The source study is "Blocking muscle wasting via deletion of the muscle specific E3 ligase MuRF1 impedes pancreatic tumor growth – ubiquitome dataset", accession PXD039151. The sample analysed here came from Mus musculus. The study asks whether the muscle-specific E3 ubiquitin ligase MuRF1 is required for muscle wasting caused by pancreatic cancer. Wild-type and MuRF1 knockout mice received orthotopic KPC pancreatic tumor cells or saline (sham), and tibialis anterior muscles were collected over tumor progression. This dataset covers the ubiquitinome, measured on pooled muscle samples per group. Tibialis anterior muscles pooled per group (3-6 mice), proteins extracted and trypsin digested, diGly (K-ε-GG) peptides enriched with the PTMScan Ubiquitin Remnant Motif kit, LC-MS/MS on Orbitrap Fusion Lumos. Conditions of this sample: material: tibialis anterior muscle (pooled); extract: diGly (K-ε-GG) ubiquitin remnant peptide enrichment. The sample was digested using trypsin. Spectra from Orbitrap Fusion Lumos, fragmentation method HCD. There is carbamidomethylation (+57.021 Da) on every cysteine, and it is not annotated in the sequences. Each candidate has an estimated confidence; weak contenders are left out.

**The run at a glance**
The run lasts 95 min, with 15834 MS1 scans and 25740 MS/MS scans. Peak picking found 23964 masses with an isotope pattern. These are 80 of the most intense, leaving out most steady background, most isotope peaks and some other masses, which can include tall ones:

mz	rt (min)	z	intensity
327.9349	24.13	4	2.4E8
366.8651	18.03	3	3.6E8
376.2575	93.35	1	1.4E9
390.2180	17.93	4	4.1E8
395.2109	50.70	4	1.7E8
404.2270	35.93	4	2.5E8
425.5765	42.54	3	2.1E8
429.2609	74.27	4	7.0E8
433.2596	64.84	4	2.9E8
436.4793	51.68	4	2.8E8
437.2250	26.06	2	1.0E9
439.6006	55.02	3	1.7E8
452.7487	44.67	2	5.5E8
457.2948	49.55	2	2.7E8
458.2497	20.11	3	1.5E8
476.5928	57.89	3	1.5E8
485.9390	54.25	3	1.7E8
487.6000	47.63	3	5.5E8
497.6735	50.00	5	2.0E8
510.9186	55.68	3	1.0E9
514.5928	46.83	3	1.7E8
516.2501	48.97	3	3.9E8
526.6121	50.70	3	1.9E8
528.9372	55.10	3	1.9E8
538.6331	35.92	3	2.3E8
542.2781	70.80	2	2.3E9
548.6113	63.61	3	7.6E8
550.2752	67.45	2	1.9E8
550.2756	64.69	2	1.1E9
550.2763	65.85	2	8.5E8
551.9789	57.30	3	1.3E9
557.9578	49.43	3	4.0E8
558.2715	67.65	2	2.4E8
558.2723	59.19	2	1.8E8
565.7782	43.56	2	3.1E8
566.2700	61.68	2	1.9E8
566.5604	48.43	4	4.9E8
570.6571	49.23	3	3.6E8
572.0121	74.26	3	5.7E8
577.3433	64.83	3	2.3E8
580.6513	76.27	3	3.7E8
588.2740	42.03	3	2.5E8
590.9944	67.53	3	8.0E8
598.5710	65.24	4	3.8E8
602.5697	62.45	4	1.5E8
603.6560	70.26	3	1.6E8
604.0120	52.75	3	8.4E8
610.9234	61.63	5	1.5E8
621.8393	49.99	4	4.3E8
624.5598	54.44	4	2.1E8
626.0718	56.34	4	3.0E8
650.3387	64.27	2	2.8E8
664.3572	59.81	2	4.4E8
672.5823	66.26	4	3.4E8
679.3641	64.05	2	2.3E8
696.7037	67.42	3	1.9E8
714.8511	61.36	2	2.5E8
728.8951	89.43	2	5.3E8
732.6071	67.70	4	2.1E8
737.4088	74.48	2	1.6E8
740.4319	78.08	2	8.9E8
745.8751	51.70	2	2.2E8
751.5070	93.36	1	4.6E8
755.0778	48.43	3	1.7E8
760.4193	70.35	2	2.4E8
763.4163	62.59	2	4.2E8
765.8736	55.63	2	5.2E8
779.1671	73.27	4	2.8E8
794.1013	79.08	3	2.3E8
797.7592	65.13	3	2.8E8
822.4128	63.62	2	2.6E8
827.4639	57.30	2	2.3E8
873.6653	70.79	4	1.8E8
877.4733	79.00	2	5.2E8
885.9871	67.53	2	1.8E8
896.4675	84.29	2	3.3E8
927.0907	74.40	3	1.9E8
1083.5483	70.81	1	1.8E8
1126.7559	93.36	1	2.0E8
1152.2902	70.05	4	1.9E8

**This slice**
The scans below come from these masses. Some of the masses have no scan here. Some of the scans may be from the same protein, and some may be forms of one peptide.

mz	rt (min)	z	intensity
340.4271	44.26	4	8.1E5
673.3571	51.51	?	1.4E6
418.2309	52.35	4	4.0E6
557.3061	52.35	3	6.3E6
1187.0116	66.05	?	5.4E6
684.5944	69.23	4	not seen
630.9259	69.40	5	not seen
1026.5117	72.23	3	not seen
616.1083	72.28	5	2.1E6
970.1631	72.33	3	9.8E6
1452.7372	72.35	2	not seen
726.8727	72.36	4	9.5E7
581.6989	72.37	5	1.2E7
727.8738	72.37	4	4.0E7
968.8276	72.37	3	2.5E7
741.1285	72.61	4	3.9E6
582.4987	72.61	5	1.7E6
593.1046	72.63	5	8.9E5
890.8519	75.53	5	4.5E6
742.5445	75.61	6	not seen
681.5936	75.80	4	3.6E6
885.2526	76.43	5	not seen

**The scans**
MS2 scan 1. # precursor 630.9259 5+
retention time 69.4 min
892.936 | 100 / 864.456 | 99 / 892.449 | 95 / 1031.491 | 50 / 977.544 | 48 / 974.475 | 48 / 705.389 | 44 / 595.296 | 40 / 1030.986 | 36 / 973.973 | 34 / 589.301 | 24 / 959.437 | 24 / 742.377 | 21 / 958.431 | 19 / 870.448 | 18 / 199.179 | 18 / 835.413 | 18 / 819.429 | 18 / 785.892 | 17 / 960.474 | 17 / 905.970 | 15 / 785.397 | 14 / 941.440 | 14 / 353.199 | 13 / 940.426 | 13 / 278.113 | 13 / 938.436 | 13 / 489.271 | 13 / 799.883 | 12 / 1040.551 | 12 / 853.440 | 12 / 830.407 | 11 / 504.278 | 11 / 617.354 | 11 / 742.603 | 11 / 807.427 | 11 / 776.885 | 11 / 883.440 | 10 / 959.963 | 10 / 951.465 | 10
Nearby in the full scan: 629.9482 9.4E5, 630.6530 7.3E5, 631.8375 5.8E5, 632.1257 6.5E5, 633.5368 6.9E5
Best candidate: GKAEAHFSLVHYAGTVDYNIIGW(kyn)LDKNK
How sure: 0.40
Peak assignments: 278.113 is internal-YN | 489.271 is y(8)^2+ | 504.278 is y(4) | 589.301 is b(11)^2+ | 595.296 is b(17)^3+ | 617.354 is y(5) | 776.885 is b(15)-NH3^2+ | 785.397 is b(15)^2+ | 785.892 is b(15)^2+ M+1 | 807.427 is y(6) | 864.456 is y(7) | 870.448 is y(15)^2+ | 883.440 is b(17)-H2O^2+ | 892.449 is b(17)^2+ | 905.970 is y(16)^2+ | 973.973 is b(18)^2+ | 974.475 is b(18)^2+ M+1 | 977.544 is y(8) | 1030.986 is b(19)^2+ | 1031.491 is b(19)^2+ M+1 | 1040.551 is b(10)

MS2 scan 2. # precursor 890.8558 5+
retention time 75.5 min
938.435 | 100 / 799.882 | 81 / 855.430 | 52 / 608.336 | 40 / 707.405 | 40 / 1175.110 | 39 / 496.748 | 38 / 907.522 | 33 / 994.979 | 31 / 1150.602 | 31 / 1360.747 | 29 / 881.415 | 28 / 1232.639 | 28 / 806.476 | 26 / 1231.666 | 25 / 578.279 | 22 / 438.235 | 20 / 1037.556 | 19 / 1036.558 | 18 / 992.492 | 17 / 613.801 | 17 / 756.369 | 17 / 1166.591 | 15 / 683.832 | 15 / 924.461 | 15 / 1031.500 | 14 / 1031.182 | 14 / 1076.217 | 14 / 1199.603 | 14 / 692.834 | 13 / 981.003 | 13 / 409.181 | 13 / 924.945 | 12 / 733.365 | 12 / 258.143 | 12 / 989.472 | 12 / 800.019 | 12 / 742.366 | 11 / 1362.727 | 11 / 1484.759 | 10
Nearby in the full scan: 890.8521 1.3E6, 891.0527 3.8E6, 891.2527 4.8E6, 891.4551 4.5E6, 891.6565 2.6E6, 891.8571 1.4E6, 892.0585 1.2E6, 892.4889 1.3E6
Best candidate: AEAHFSLVHYAGTVDYNIIGW(diox)LDKNKDPLNETVVGLYQK
How sure: 0.85
Peak assignments: 258.143 is y(2)-NH3 | 409.181 is b(4) | 438.235 is y(3) | 496.748 is b(9)^2+ | 578.279 is b(10)^2+ | 608.336 is y(5) | 613.801 is b(11)^2+ | 683.832 is b(13)-H2O^2+ | 692.834 is b(13)^2+ | 707.405 is y(6) | 733.365 is b(14)-H2O^2+ | 742.366 is b(14)^2+ | 756.369 is b(7) | 799.882 is b(15)^2+ | 806.476 is y(7) | 855.430 is b(8) | 881.415 is b(16)^2+ | 907.522 is y(8) | 938.435 is b(17)^2+ | 981.003 is y(17)^2+ | 992.492 is b(9) | 994.979 is b(18)^2+ | 1036.558 is y(9) | 1037.556 is y(18)^2+ | 1150.602 is y(10) | 1166.591 is y(20)-NH3^2+ | 1175.110 is y(20)^2+ | 1231.666 is y(21)^2+ | 1360.747 is y(12)

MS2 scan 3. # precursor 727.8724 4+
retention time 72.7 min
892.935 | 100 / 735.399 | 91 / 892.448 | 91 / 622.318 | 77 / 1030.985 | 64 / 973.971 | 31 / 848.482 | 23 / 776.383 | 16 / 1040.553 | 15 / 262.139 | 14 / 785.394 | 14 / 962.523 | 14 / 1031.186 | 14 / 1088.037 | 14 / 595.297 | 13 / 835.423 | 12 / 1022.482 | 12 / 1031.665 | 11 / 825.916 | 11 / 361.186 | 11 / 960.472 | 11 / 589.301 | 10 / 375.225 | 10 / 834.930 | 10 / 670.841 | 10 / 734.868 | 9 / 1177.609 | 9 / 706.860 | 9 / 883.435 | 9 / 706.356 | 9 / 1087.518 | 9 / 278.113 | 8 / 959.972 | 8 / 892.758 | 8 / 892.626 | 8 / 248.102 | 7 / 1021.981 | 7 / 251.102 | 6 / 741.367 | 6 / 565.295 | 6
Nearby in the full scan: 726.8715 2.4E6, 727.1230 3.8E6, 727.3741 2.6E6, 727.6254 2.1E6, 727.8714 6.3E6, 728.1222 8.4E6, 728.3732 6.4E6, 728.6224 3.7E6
Best candidate: GKAEAHFSLVHYAGTVDYNIIGW(kyn)LDK
How sure: 0.90
Peak assignments: 248.102 is internal-GW(kyn) | 262.139 is y(2) | 278.113 is internal-YN | 361.186 is internal-IGW(kyn) | 375.225 is y(3) | 565.295 is y(4) | 589.301 is b(11)^2+ | 595.297 is b(17)^3+ | 622.318 is y(5) | 670.841 is b(12)^2+ | 706.356 is b(13)^2+ | 706.860 is b(13)^2+ M+1 | 734.868 is b(14)^2+ | 735.399 is y(6) | 741.367 is b(7) | 776.383 is b(15)-H2O^2+ | 785.394 is b(15)^2+ | 825.916 is b(16)-H2O^2+ | 834.930 is b(16)^2+ | 848.482 is y(7) | 883.435 is b(17)-H2O^2+ | 892.448 is b(17)^2+ | 962.523 is y(8) | 973.971 is b(18)^2+ | 1021.981 is b(19)-H2O^2+ | 1022.482 is b(19)-NH3^2+ | 1030.985 is b(19)^2+ | 1040.553 is b(10) | 1087.518 is b(20)^2+ | 1177.609 is b(11)

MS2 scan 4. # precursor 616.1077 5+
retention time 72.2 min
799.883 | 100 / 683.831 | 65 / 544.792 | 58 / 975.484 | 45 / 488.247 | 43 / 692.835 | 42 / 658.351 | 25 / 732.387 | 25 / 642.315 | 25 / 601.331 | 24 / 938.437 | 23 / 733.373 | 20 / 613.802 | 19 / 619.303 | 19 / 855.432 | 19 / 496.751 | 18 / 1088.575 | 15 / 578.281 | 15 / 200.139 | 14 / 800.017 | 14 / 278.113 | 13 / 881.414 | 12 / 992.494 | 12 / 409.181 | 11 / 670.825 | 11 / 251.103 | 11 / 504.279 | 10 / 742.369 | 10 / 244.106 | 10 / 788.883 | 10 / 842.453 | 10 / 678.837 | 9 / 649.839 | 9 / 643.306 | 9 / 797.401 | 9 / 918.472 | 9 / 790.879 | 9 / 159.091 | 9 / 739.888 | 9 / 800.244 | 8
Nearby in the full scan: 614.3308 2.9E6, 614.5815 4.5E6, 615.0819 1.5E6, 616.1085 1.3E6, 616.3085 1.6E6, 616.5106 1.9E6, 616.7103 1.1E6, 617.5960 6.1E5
Relative to scan 2, the neutral mass is about 1373.74 Da lighter. Shared peaks include scan 2's b(9)^2+, b(10)^2+, b(11)^2+, b(13)^2+, b(14)^2+, b(15)^2+, b(16)^2+ and b(17)^2+. Moved by the same mass, divided by the ion's charge: that scan's y(20)^2+ to 488.247 (y(7)^2+ here), y(21)^2+ to 544.792 (y(8)^2+ here).
Best candidate: AEAHFSLVHYAGTVDYNIIGWLDK(gg)N(deam)K
How sure: 0.90
Peak assignments: 159.091 is imm. W | 244.106 is internal-GW | 278.113 is internal-YN | 409.181 is b(4) | 488.247 is y(7)^2+ | 496.751 is b(9)^2+ | 504.279 is y(3) | 544.792 is y(8)^2+ | 578.281 is b(10)^2+ | 601.331 is y(9)^2+ | 613.802 is b(11)^2+ | 619.303 is y(4) | 642.315 is b(12)^2+ | 649.839 is y(10)-NH3^2+ | 658.351 is y(10)^2+ | 683.831 is b(13)-H2O^2+ | 692.835 is b(13)^2+ | 732.387 is y(5) | 733.373 is b(14)-H2O^2+ | 739.888 is y(11)^2+ | 742.369 is b(14)^2+ | 788.883 is y(12)-NH3^2+ | 790.879 is b(15)-H2O^2+ | 797.401 is y(12)^2+ | 799.883 is b(15)^2+ | 855.432 is b(8) | 881.414 is b(16)^2+ | 918.472 is y(6) | 938.437 is b(17)^2+ | 975.484 is y(7) | 992.494 is b(9) | 1088.575 is y(8)

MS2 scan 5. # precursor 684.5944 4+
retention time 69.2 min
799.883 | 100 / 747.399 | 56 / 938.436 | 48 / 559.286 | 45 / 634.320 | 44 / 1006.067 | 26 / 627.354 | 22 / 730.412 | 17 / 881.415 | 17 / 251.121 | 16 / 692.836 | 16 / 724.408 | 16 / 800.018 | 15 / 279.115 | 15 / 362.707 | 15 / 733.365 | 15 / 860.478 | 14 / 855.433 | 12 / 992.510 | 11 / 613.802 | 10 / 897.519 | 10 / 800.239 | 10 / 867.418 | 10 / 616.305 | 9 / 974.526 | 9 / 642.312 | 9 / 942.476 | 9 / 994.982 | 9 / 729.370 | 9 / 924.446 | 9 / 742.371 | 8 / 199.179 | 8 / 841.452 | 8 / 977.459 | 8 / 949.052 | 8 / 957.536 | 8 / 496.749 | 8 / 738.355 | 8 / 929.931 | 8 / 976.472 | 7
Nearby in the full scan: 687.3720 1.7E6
Best candidate: AEAHFSLVHYAGTVDYNIIGW(ox)LDK
How sure: 0.35
Peak assignments: 496.749 is b(9)^2+ | 559.286 is y(4)-H2O | 613.802 is b(11)^2+ | 616.305 is y(5)-H2O | 634.320 is y(5) | 642.312 is b(12)^2+ | 692.836 is b(13)^2+ | 733.365 is b(14)-H2O^2+ | 738.355 is b(7)-H2O | 742.371 is b(14)^2+ | 747.399 is y(6) | 799.883 is b(15)^2+ | 855.433 is b(8) | 860.478 is y(7) | 881.415 is b(16)^2+ | 929.931 is b(17)-NH3^2+ | 938.436 is b(17)^2+ | 974.526 is y(8) | 994.982 is b(18)^2+

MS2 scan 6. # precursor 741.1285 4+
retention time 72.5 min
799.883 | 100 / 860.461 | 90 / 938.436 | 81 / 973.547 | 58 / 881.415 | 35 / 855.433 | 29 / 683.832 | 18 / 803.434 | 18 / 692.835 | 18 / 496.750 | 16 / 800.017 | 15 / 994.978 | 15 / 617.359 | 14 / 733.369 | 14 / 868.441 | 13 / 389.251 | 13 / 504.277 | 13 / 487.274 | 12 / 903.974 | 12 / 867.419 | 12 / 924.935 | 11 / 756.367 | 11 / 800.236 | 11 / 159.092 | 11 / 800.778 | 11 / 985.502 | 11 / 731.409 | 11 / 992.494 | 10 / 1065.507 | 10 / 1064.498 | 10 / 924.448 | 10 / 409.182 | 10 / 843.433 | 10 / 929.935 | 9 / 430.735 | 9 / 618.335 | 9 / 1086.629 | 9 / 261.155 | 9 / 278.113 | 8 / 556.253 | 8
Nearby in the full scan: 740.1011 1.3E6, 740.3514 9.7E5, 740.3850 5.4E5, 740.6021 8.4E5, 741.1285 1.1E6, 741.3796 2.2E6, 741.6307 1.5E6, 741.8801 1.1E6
Against scan 4, the neutral mass is about 115.02 Da lighter. Recurring here: that scan's b(4), b(8), b(9), b(9)^2+, b(13)^2+, b(15)^2+, b(16)^2+ and b(17)^2+. Shifted by that mass, divided by the ion's charge: scan 4's y(4) to 504.277, y(5) to 617.359, y(7) to 860.461, y(7)^2+ to 430.735, y(8) to 973.547.
Best candidate: AEAHFSLVHYAGTVDYNIIGWLDKNK
How sure: 0.99
Peak assignments: 159.092 is imm. W | 261.155 is y(2) | 278.113 is internal-YN | 389.251 is y(3) | 409.182 is b(4) | 430.735 is y(7)^2+ | 487.274 is y(8)^2+ | 496.750 is b(9)^2+ | 504.277 is y(4) | 556.253 is b(5) | 617.359 is y(5) | 683.832 is b(13)-H2O^2+ | 692.835 is b(13)^2+ | 733.369 is b(14)-H2O^2+ | 756.367 is b(7) | 799.883 is b(15)^2+ | 803.434 is y(6) | 843.433 is y(7)-NH3 | 855.433 is b(8) | 860.461 is y(7) | 881.415 is b(16)^2+ | 903.974 is y(16)^2+ | 938.436 is b(17)^2+ | 973.547 is y(8) | 985.502 is y(17)^2+ | 992.494 is b(9) | 994.978 is b(18)^2+ | 1086.629 is y(9)

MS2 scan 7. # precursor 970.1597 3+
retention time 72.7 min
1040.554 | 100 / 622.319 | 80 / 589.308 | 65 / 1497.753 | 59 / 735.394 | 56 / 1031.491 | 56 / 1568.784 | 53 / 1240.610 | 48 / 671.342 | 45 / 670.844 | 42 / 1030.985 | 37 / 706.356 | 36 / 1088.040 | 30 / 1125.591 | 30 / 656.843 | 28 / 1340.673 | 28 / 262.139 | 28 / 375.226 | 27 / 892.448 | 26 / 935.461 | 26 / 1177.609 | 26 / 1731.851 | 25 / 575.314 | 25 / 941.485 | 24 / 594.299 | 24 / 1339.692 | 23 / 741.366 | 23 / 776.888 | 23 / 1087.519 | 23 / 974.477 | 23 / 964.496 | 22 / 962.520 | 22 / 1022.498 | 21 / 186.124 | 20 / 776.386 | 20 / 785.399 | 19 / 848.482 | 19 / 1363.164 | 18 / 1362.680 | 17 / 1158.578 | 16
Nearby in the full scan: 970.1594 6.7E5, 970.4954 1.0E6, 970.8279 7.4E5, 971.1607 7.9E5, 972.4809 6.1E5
The same neutral mass as scan 3, in a different charge state and at about the same time. The peaks in common include that scan's b(19)^2+, b(20)^2+, y(2), y(3), y(5), y(6), y(7) and y(8).
Best candidate: GKAEAHFSLVHYAGTVDYNIIGW(kyn)LDK
How sure: 0.85
Peak assignments: 186.124 is b(2) | 262.139 is y(2) | 375.226 is y(3) | 589.308 is b(11)^2+ | 594.299 is b(6) | 622.319 is y(5) | 670.844 is b(12)^2+ | 671.342 is b(12)^2+ M+1 | 706.356 is b(13)^2+ | 735.394 is y(6) | 741.366 is b(7) | 776.386 is b(15)-H2O^2+ | 776.888 is b(15)-NH3^2+ | 785.399 is b(15)^2+ | 848.482 is y(7) | 892.448 is b(17)^2+ | 941.485 is b(9) | 962.520 is y(8) | 964.496 is p-NH3^3+ | 1022.498 is b(19)-NH3^2+ | 1030.985 is b(19)^2+ | 1031.491 is b(19)^2+ M+1 | 1040.554 is b(10) | 1087.519 is b(20)^2+ | 1125.591 is y(9) | 1177.609 is b(11) | 1240.610 is y(10) | 1339.692 is y(11) | 1340.673 is b(12) | 1497.753 is y(13) | 1568.784 is y(14) | 1731.851 is y(15)

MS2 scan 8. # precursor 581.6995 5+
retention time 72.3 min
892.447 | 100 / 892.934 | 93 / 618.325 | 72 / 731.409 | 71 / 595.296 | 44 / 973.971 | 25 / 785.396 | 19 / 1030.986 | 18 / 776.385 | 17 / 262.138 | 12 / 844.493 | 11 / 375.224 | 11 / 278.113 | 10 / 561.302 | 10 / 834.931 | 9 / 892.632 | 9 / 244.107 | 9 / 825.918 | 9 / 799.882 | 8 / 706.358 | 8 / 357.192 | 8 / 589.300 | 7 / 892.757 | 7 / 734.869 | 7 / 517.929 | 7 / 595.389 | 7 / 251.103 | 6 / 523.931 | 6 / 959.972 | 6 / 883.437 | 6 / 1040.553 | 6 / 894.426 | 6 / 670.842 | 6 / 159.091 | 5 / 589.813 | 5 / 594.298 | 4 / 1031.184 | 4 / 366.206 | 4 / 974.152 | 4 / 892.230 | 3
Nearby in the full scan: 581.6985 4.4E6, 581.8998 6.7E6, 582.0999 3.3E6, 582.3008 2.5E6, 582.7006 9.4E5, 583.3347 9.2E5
Against scan 7, the neutral mass is about 4.00 Da lighter. Shared peaks include that scan's b(11)^2+, b(12)^2+, b(13)^2+, b(15)^2+, b(17)^2+, b(19)^2+, y(2) and y(3). Moved by the same mass: that scan's y(5) to 618.325, y(6) to 731.409, y(7) to 844.493.
Best candidate: GKAEAHFSLVHYAGTVDYNIIGWLDK
How sure: 0.99
Peak assignments: 159.091 is imm. W | 244.107 is internal-GW | 262.138 is y(2) | 278.113 is internal-YN | 357.192 is internal-IGW | 366.206 is y(6)^2+ | 375.224 is y(3) | 523.931 is b(15)^3+ | 561.302 is y(4) | 589.300 is b(11)^2+ | 594.298 is b(6) | 595.296 is b(17)^3+ | 618.325 is y(5) | 670.842 is b(12)^2+ | 706.358 is b(13)^2+ | 731.409 is y(6) | 734.869 is b(14)^2+ | 776.385 is b(15)-H2O^2+ | 785.396 is b(15)^2+ | 825.918 is b(16)-H2O^2+ | 834.931 is b(16)^2+ | 844.493 is y(7) | 883.437 is y(23)^3+ | 892.447 is b(17)^2+ | 973.971 is b(18)^2+ | 1030.986 is b(19)^2+ | 1040.553 is b(10)

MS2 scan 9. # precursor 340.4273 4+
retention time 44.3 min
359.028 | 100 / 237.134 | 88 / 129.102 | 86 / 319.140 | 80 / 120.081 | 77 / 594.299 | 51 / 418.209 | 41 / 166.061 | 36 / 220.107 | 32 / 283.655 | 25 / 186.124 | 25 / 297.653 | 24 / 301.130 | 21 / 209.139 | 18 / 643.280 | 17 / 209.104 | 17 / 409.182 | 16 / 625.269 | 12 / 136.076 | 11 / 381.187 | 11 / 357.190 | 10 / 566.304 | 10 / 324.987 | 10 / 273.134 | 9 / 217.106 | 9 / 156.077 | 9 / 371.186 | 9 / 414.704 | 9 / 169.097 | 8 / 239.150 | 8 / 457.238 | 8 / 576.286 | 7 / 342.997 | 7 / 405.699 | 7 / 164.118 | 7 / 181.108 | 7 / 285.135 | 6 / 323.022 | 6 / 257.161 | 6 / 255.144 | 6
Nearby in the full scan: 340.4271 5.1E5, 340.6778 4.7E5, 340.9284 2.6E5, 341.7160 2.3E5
Best candidate: GKAEAHFSLVHY
How sure: 0.99
Peak assignments: 120.081 is b(3)-H2O^2+ | 136.076 is imm. Y | 169.097 is b(2)-NH3 | 186.124 is b(2) | 239.150 is b(3)-H2O | 257.161 is b(3) | 297.653 is b(6)^2+ | 301.130 is y(2)-H2O | 319.140 is y(2) | 371.186 is b(7)^2+ | 405.699 is b(8)-H2O^2+ | 409.182 is internal-AEAH | 414.704 is b(8)^2+ | 418.209 is y(3) | 457.238 is b(5) | 566.304 is a(6) | 576.286 is b(6)-H2O | 594.299 is b(6)

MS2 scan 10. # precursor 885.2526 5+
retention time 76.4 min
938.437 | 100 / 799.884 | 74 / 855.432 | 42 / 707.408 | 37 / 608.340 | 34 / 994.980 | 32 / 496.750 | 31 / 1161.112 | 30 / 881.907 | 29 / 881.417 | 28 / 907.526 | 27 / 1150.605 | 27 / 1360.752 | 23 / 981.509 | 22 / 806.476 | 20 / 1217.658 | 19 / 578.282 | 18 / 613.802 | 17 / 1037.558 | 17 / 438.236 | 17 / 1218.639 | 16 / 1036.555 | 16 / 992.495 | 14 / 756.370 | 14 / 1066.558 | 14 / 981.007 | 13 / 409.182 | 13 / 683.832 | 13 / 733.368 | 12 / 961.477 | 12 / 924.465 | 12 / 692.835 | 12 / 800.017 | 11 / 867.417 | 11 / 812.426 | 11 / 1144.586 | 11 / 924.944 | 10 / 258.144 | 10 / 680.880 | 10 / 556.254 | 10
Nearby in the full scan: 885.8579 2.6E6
Relative to scan 2, the neutral mass is about 28.02 Da lighter. Shared peaks include scan 2's y(5), y(6), y(7), y(8), y(9), y(10), y(12) and y(18)^2+. Moved by the same mass, divided by the ion's charge: scan 2's y(20)^2+ to 1161.112, y(21)^2+ to 1217.658.
Best candidate: AEAHFSLVHYAGTVDYNIIGW(kyn)LDKNKDPLNETVVGLYQK
How sure: 0.85
Peak assignments: 258.144 is y(2)-NH3 | 409.182 is b(4) | 438.236 is y(3) | 496.750 is b(9)^2+ | 556.254 is b(5) | 578.282 is b(10)^2+ | 608.340 is y(5) | 613.802 is b(11)^2+ | 680.880 is y(12)^2+ | 683.832 is b(13)-H2O^2+ | 692.835 is b(13)^2+ | 707.408 is y(6) | 733.368 is b(14)-H2O^2+ | 756.370 is b(7) | 799.884 is b(15)^2+ | 806.476 is y(7) | 855.432 is b(8) | 881.417 is b(16)^2+ | 907.526 is y(8) | 938.437 is b(17)^2+ | 992.495 is b(9) | 994.980 is b(18)^2+ | 1036.555 is y(9) | 1037.558 is y(18)^2+ | 1150.605 is y(10) | 1161.112 is y(20)^2+ | 1217.658 is y(21)^2+ | 1360.752 is y(12)

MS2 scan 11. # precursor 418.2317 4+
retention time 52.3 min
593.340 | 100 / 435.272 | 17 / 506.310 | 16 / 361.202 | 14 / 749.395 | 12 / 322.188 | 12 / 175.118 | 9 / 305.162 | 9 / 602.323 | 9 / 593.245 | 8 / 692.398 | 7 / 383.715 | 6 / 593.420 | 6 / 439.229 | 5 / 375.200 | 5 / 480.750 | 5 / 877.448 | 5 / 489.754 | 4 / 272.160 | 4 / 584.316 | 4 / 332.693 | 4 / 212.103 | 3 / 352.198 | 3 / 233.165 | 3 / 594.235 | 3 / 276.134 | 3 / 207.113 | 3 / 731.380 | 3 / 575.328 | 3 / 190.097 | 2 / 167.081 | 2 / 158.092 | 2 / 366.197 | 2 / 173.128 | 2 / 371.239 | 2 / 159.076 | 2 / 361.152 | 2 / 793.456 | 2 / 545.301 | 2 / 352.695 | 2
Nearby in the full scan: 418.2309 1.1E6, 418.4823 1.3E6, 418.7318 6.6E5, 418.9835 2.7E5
Best candidate: KK(gg)GSSFQTVSALFR
How sure: 0.85
Other contenders: K(gg)KGSSFQTVSALFR - 0.15
Same sequence; the site is what is uncertain.
Peak assignments (first sequence): 158.092 is y(1)-NH3 | 159.076 is internal-SA | 175.118 is y(1) | 272.160 is internal-SAL | 276.134 is internal-FQ | 305.162 is y(2)-NH3 | 322.188 is y(2) | 366.197 is b(6)-H2O^2+ | 371.239 is b(2) | 375.200 is b(6)^2+ | 435.272 is y(3) | 439.229 is b(7)^2+ | 480.750 is b(8)-H2O^2+ | 489.754 is b(8)^2+ | 506.310 is y(4) | 575.328 is y(5)-H2O | 584.316 is b(5)-H2O | 593.340 is y(5) | 602.323 is b(5) | 692.398 is y(6) | 731.380 is b(6)-H2O | 749.395 is b(6) | 793.456 is y(7) | 877.448 is b(7)

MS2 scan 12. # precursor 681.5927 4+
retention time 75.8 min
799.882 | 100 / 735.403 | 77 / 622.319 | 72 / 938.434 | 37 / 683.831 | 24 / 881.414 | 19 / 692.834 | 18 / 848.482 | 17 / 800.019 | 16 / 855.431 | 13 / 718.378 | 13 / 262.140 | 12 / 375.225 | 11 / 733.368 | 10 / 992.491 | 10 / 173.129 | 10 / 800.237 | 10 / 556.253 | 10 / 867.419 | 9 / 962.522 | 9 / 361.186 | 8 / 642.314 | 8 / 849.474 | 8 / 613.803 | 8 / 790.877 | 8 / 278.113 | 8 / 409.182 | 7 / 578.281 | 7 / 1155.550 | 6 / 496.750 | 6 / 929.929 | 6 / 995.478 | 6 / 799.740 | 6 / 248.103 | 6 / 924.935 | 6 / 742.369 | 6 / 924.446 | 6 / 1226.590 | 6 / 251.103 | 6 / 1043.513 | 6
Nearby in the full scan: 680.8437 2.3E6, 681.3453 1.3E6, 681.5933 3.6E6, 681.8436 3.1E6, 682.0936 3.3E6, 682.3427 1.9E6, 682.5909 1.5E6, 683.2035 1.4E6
Relative to scan 7, the neutral mass is about 185.12 Da lighter. Recurring here: scan 7's y(2), y(3), y(5), y(6), y(7) and y(8). Moved by the same mass, divided by the ion's charge: that scan's b(6) to 409.182 (b(4) here), b(7) to 556.253 (b(5) here), b(10) to 855.431 (b(8) here), b(11) to 992.491 (b(9) here), b(11)^2+ to 496.750 (b(9)^2+ here).
Best candidate: AEAHFSLVHYAGTVDYNIIGW(kyn)LDK
How sure: 0.85
Peak assignments: 248.103 is internal-GW(kyn) | 262.140 is y(2) | 278.113 is internal-YN | 361.186 is internal-IGW(kyn) | 375.225 is y(3) | 409.182 is b(4) | 496.750 is b(9)^2+ | 556.253 is b(5) | 578.281 is b(10)^2+ | 613.803 is b(11)^2+ | 622.319 is y(5) | 642.314 is b(12)^2+ | 683.831 is b(13)-H2O^2+ | 692.834 is b(13)^2+ | 718.378 is y(6)-NH3 | 733.368 is b(14)-H2O^2+ | 735.403 is y(6) | 742.369 is b(14)^2+ | 790.877 is b(15)-H2O^2+ | 799.882 is b(15)^2+ | 848.482 is y(7) | 855.431 is b(8) | 881.414 is b(16)^2+ | 929.929 is b(17)-NH3^2+ | 938.434 is b(17)^2+ | 962.522 is y(8) | 992.491 is b(9) | 1155.550 is b(10) | 1226.590 is b(11)

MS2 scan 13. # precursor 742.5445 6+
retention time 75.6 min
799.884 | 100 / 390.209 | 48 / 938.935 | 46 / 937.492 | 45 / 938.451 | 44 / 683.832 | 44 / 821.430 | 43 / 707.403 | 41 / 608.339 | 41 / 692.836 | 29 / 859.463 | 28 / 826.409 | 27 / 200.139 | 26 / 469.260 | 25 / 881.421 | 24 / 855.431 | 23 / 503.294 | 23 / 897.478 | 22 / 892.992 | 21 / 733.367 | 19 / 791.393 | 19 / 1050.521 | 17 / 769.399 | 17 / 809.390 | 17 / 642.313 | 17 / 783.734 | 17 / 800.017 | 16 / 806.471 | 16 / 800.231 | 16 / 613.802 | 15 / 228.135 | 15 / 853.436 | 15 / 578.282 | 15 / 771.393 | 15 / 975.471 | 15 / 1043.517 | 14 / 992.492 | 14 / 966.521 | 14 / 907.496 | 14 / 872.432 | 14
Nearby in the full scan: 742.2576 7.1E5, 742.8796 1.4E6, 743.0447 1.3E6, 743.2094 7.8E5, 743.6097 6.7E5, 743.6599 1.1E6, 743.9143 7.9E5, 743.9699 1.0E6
Best candidate: AEAHFSLVHYAGTVDYNIIGW(diox)LDKNKDPLNETVVGLYQK
How sure: 0.35
Peak assignments: 200.139 is internal-NI-CO | 228.135 is internal-NI | 578.282 is b(10)^2+ | 608.339 is y(5) | 613.802 is b(11)^2+ | 642.313 is b(12)^2+ | 683.832 is b(13)-H2O^2+ | 692.836 is b(13)^2+ | 707.403 is y(6) | 733.367 is b(14)-H2O^2+ | 783.734 is y(20)^3+ | 799.884 is b(15)^2+ | 806.471 is y(7) | 821.430 is y(21)^3+ | 855.431 is b(8) | 859.463 is y(15)^2+ | 881.421 is b(16)^2+ | 938.451 is b(17)^2+ | 992.492 is b(9)

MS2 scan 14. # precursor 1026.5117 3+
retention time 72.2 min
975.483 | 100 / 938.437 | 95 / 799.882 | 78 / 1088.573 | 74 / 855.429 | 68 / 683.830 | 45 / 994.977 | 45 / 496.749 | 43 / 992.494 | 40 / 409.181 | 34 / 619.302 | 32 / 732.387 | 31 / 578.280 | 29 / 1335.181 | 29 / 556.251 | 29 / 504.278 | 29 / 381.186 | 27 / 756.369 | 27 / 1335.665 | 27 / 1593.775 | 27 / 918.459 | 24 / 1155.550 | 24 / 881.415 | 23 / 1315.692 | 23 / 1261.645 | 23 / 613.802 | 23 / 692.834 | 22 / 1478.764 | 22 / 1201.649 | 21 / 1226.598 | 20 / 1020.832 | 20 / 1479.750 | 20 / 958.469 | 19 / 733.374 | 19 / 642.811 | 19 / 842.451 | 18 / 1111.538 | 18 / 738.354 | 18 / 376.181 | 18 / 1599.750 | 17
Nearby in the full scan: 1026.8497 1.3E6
Best candidate: AEAHFSLVHYAGTVDYNIIGWLDK(gg)N(deam)K via the M+1 peak
How sure: 0.90
Peak assignments: 381.186 is a(4) | 409.181 is b(4) | 496.749 is b(9)^2+ | 504.278 is y(3) | 556.251 is b(5) | 578.280 is b(10)^2+ | 613.802 is b(11)^2+ | 619.302 is y(4) | 683.830 is b(13)-H2O^2+ | 692.834 is b(13)^2+ | 732.387 is y(5) | 733.374 is b(14)-H2O^2+ | 738.354 is b(7)-H2O | 756.369 is b(7) | 799.882 is b(15)^2+ | 855.429 is b(8) | 881.415 is b(16)^2+ | 918.459 is y(6) | 938.437 is b(17)^2+ | 958.469 is y(7)-NH3 | 975.483 is y(7) | 992.494 is b(9) | 994.977 is b(18)^2+ | 1088.573 is y(8) | 1111.538 is y(18)^2+ | 1155.550 is b(10) | 1201.649 is y(9) | 1226.598 is b(11) | 1315.692 is y(10) | 1478.764 is y(11) | 1593.775 is y(12)

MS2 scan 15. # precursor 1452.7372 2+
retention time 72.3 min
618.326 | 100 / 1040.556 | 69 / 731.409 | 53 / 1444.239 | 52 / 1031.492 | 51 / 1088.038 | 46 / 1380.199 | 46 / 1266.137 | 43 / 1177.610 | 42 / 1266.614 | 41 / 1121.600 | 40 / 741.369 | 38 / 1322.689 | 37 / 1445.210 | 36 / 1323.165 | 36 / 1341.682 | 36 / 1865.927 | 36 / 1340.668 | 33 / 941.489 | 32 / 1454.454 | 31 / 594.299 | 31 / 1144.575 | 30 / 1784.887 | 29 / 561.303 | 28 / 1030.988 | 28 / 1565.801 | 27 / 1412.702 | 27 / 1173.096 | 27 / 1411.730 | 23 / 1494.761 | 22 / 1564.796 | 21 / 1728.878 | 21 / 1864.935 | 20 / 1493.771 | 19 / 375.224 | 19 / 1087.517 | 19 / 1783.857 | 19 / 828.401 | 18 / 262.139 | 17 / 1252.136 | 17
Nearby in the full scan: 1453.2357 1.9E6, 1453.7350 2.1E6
The same neutral mass as scan 8, at another charge and at about the same time. The peaks in common include that scan's b(6), b(10), b(19)^2+, y(2), y(3), y(4), y(5) and y(6).
Best candidate: GKAEAHFSLVHYAGTVDYNIIGWLDK
How sure: 0.99
Peak assignments: 262.139 is y(2) | 375.224 is y(3) | 561.303 is y(4) | 594.299 is b(6) | 618.326 is y(5) | 731.409 is y(6) | 741.369 is b(7) | 828.401 is b(8) | 941.489 is b(9) | 1030.988 is b(19)^2+ | 1031.492 is b(19)^2+ M+1 | 1040.556 is b(10) | 1087.517 is b(20)^2+ | 1121.600 is y(9) | 1177.610 is b(11) | 1322.689 is b(12)-H2O | 1340.668 is b(12) | 1341.682 is b(12) M+1 | 1411.730 is b(13) | 1444.239 is p-NH3^2+ | 1493.771 is y(13) | 1564.796 is y(14) | 1565.801 is y(14) M+1 | 1783.857 is b(17) | 1864.935 is y(16) | 1865.927 is y(16) M+1

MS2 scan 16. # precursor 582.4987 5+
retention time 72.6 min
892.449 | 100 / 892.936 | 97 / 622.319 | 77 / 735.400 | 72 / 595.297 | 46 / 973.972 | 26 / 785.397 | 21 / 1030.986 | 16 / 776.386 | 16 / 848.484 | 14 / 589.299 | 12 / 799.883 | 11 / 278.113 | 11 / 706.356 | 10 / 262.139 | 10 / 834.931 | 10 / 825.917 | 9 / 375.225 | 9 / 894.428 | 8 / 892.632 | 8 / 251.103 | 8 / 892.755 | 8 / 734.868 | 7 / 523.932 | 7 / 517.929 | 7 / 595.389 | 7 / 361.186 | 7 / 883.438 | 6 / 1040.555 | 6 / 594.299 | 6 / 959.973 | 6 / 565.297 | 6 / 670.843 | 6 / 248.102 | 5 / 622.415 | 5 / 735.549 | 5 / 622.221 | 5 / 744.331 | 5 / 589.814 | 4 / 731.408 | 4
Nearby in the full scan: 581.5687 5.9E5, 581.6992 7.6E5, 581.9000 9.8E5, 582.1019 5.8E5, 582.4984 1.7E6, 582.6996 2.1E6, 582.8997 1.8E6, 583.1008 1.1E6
Same neutral mass as scan 7, at another charge and at about the same time. The peaks in common include scan 7's b(15)^2+, b(17)^2+, b(19)^2+, y(2), y(3), y(5), y(6) and y(7).
Best candidate: GKAEAHFSLVHYAGTVDYNIIGW(kyn)LDK
How sure: 0.90
Peak assignments: 248.102 is internal-GW(kyn) | 262.139 is y(2) | 278.113 is internal-YN | 361.186 is internal-IGW(kyn) | 375.225 is y(3) | 523.932 is b(15)^3+ | 565.297 is y(4) | 589.299 is b(11)^2+ | 594.299 is b(6) | 595.297 is b(17)^3+ | 622.319 is y(5) | 670.843 is b(12)^2+ | 706.356 is b(13)^2+ | 734.868 is b(14)^2+ | 735.400 is y(6) | 776.386 is b(15)-H2O^2+ | 785.397 is b(15)^2+ | 825.917 is b(16)-H2O^2+ | 834.931 is b(16)^2+ | 848.484 is y(7) | 883.438 is b(17)-H2O^2+ | 892.449 is b(17)^2+ | 973.972 is b(18)^2+ | 1030.986 is b(19)^2+ | 1040.555 is b(10)

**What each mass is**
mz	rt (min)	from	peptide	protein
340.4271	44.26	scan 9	GKAEAHFSLVHY	Myh4 (or a close relative)
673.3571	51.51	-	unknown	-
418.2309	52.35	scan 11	KK(gg)GSSFQTVSALFR (site uncertain)	Myh4 (or a close relative)
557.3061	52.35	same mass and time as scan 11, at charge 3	KK(gg)GSSFQTVSALFR (site uncertain)	Myh4 (or a close relative)
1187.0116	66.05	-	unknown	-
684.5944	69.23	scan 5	AEAHFSLVHYAGTVDYNIIGW(ox)LDK (only a guess)	Myh4, if the peptide is right
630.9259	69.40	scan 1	GKAEAHFSLVHYAGTVDYNIIGW(kyn)LDKNK (only a guess)	Myh4, if the peptide is right
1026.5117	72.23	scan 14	AEAHFSLVHYAGTVDYNIIGWLDK(gg)N(deam)K via the M+1 peak	Myh4
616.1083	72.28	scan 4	AEAHFSLVHYAGTVDYNIIGWLDK(gg)N(deam)K	Myh4
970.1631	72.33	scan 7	GKAEAHFSLVHYAGTVDYNIIGW(kyn)LDK	Myh4
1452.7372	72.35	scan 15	GKAEAHFSLVHYAGTVDYNIIGWLDK	Myh4
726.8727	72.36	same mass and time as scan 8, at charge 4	GKAEAHFSLVHYAGTVDYNIIGWLDK	Myh4
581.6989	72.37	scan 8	GKAEAHFSLVHYAGTVDYNIIGWLDK	Myh4
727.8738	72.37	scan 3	GKAEAHFSLVHYAGTVDYNIIGW(kyn)LDK	Myh4
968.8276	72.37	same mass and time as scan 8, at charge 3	GKAEAHFSLVHYAGTVDYNIIGWLDK	Myh4
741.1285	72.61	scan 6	AEAHFSLVHYAGTVDYNIIGWLDKNK	Myh4
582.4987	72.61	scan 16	GKAEAHFSLVHYAGTVDYNIIGW(kyn)LDK	Myh4
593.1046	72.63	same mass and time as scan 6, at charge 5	AEAHFSLVHYAGTVDYNIIGWLDKNK	Myh4
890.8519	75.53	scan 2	AEAHFSLVHYAGTVDYNIIGW(diox)LDKNKDPLNETVVGLYQK	Myh4
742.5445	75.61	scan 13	AEAHFSLVHYAGTVDYNIIGW(diox)LDKNKDPLNETVVGLYQK (only a guess)	Myh4, if the peptide is right
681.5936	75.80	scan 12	AEAHFSLVHYAGTVDYNIIGW(kyn)LDK	Myh4
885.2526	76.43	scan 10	AEAHFSLVHYAGTVDYNIIGW(kyn)LDKNKDPLNETVVGLYQK	Myh4

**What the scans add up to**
- Scans 2, 3, 4, 6, 7, 8, 9, 10, 11, 12, 14, 15 and 16: 6 peptides of Myosin-4 (Myh4, Q5SX39). These scans cover residues 574-614 and 643-656 of its 1939 residues. 2 of the peptides could also come from a close relative. Scans 1, 5 and 13 may belong here too.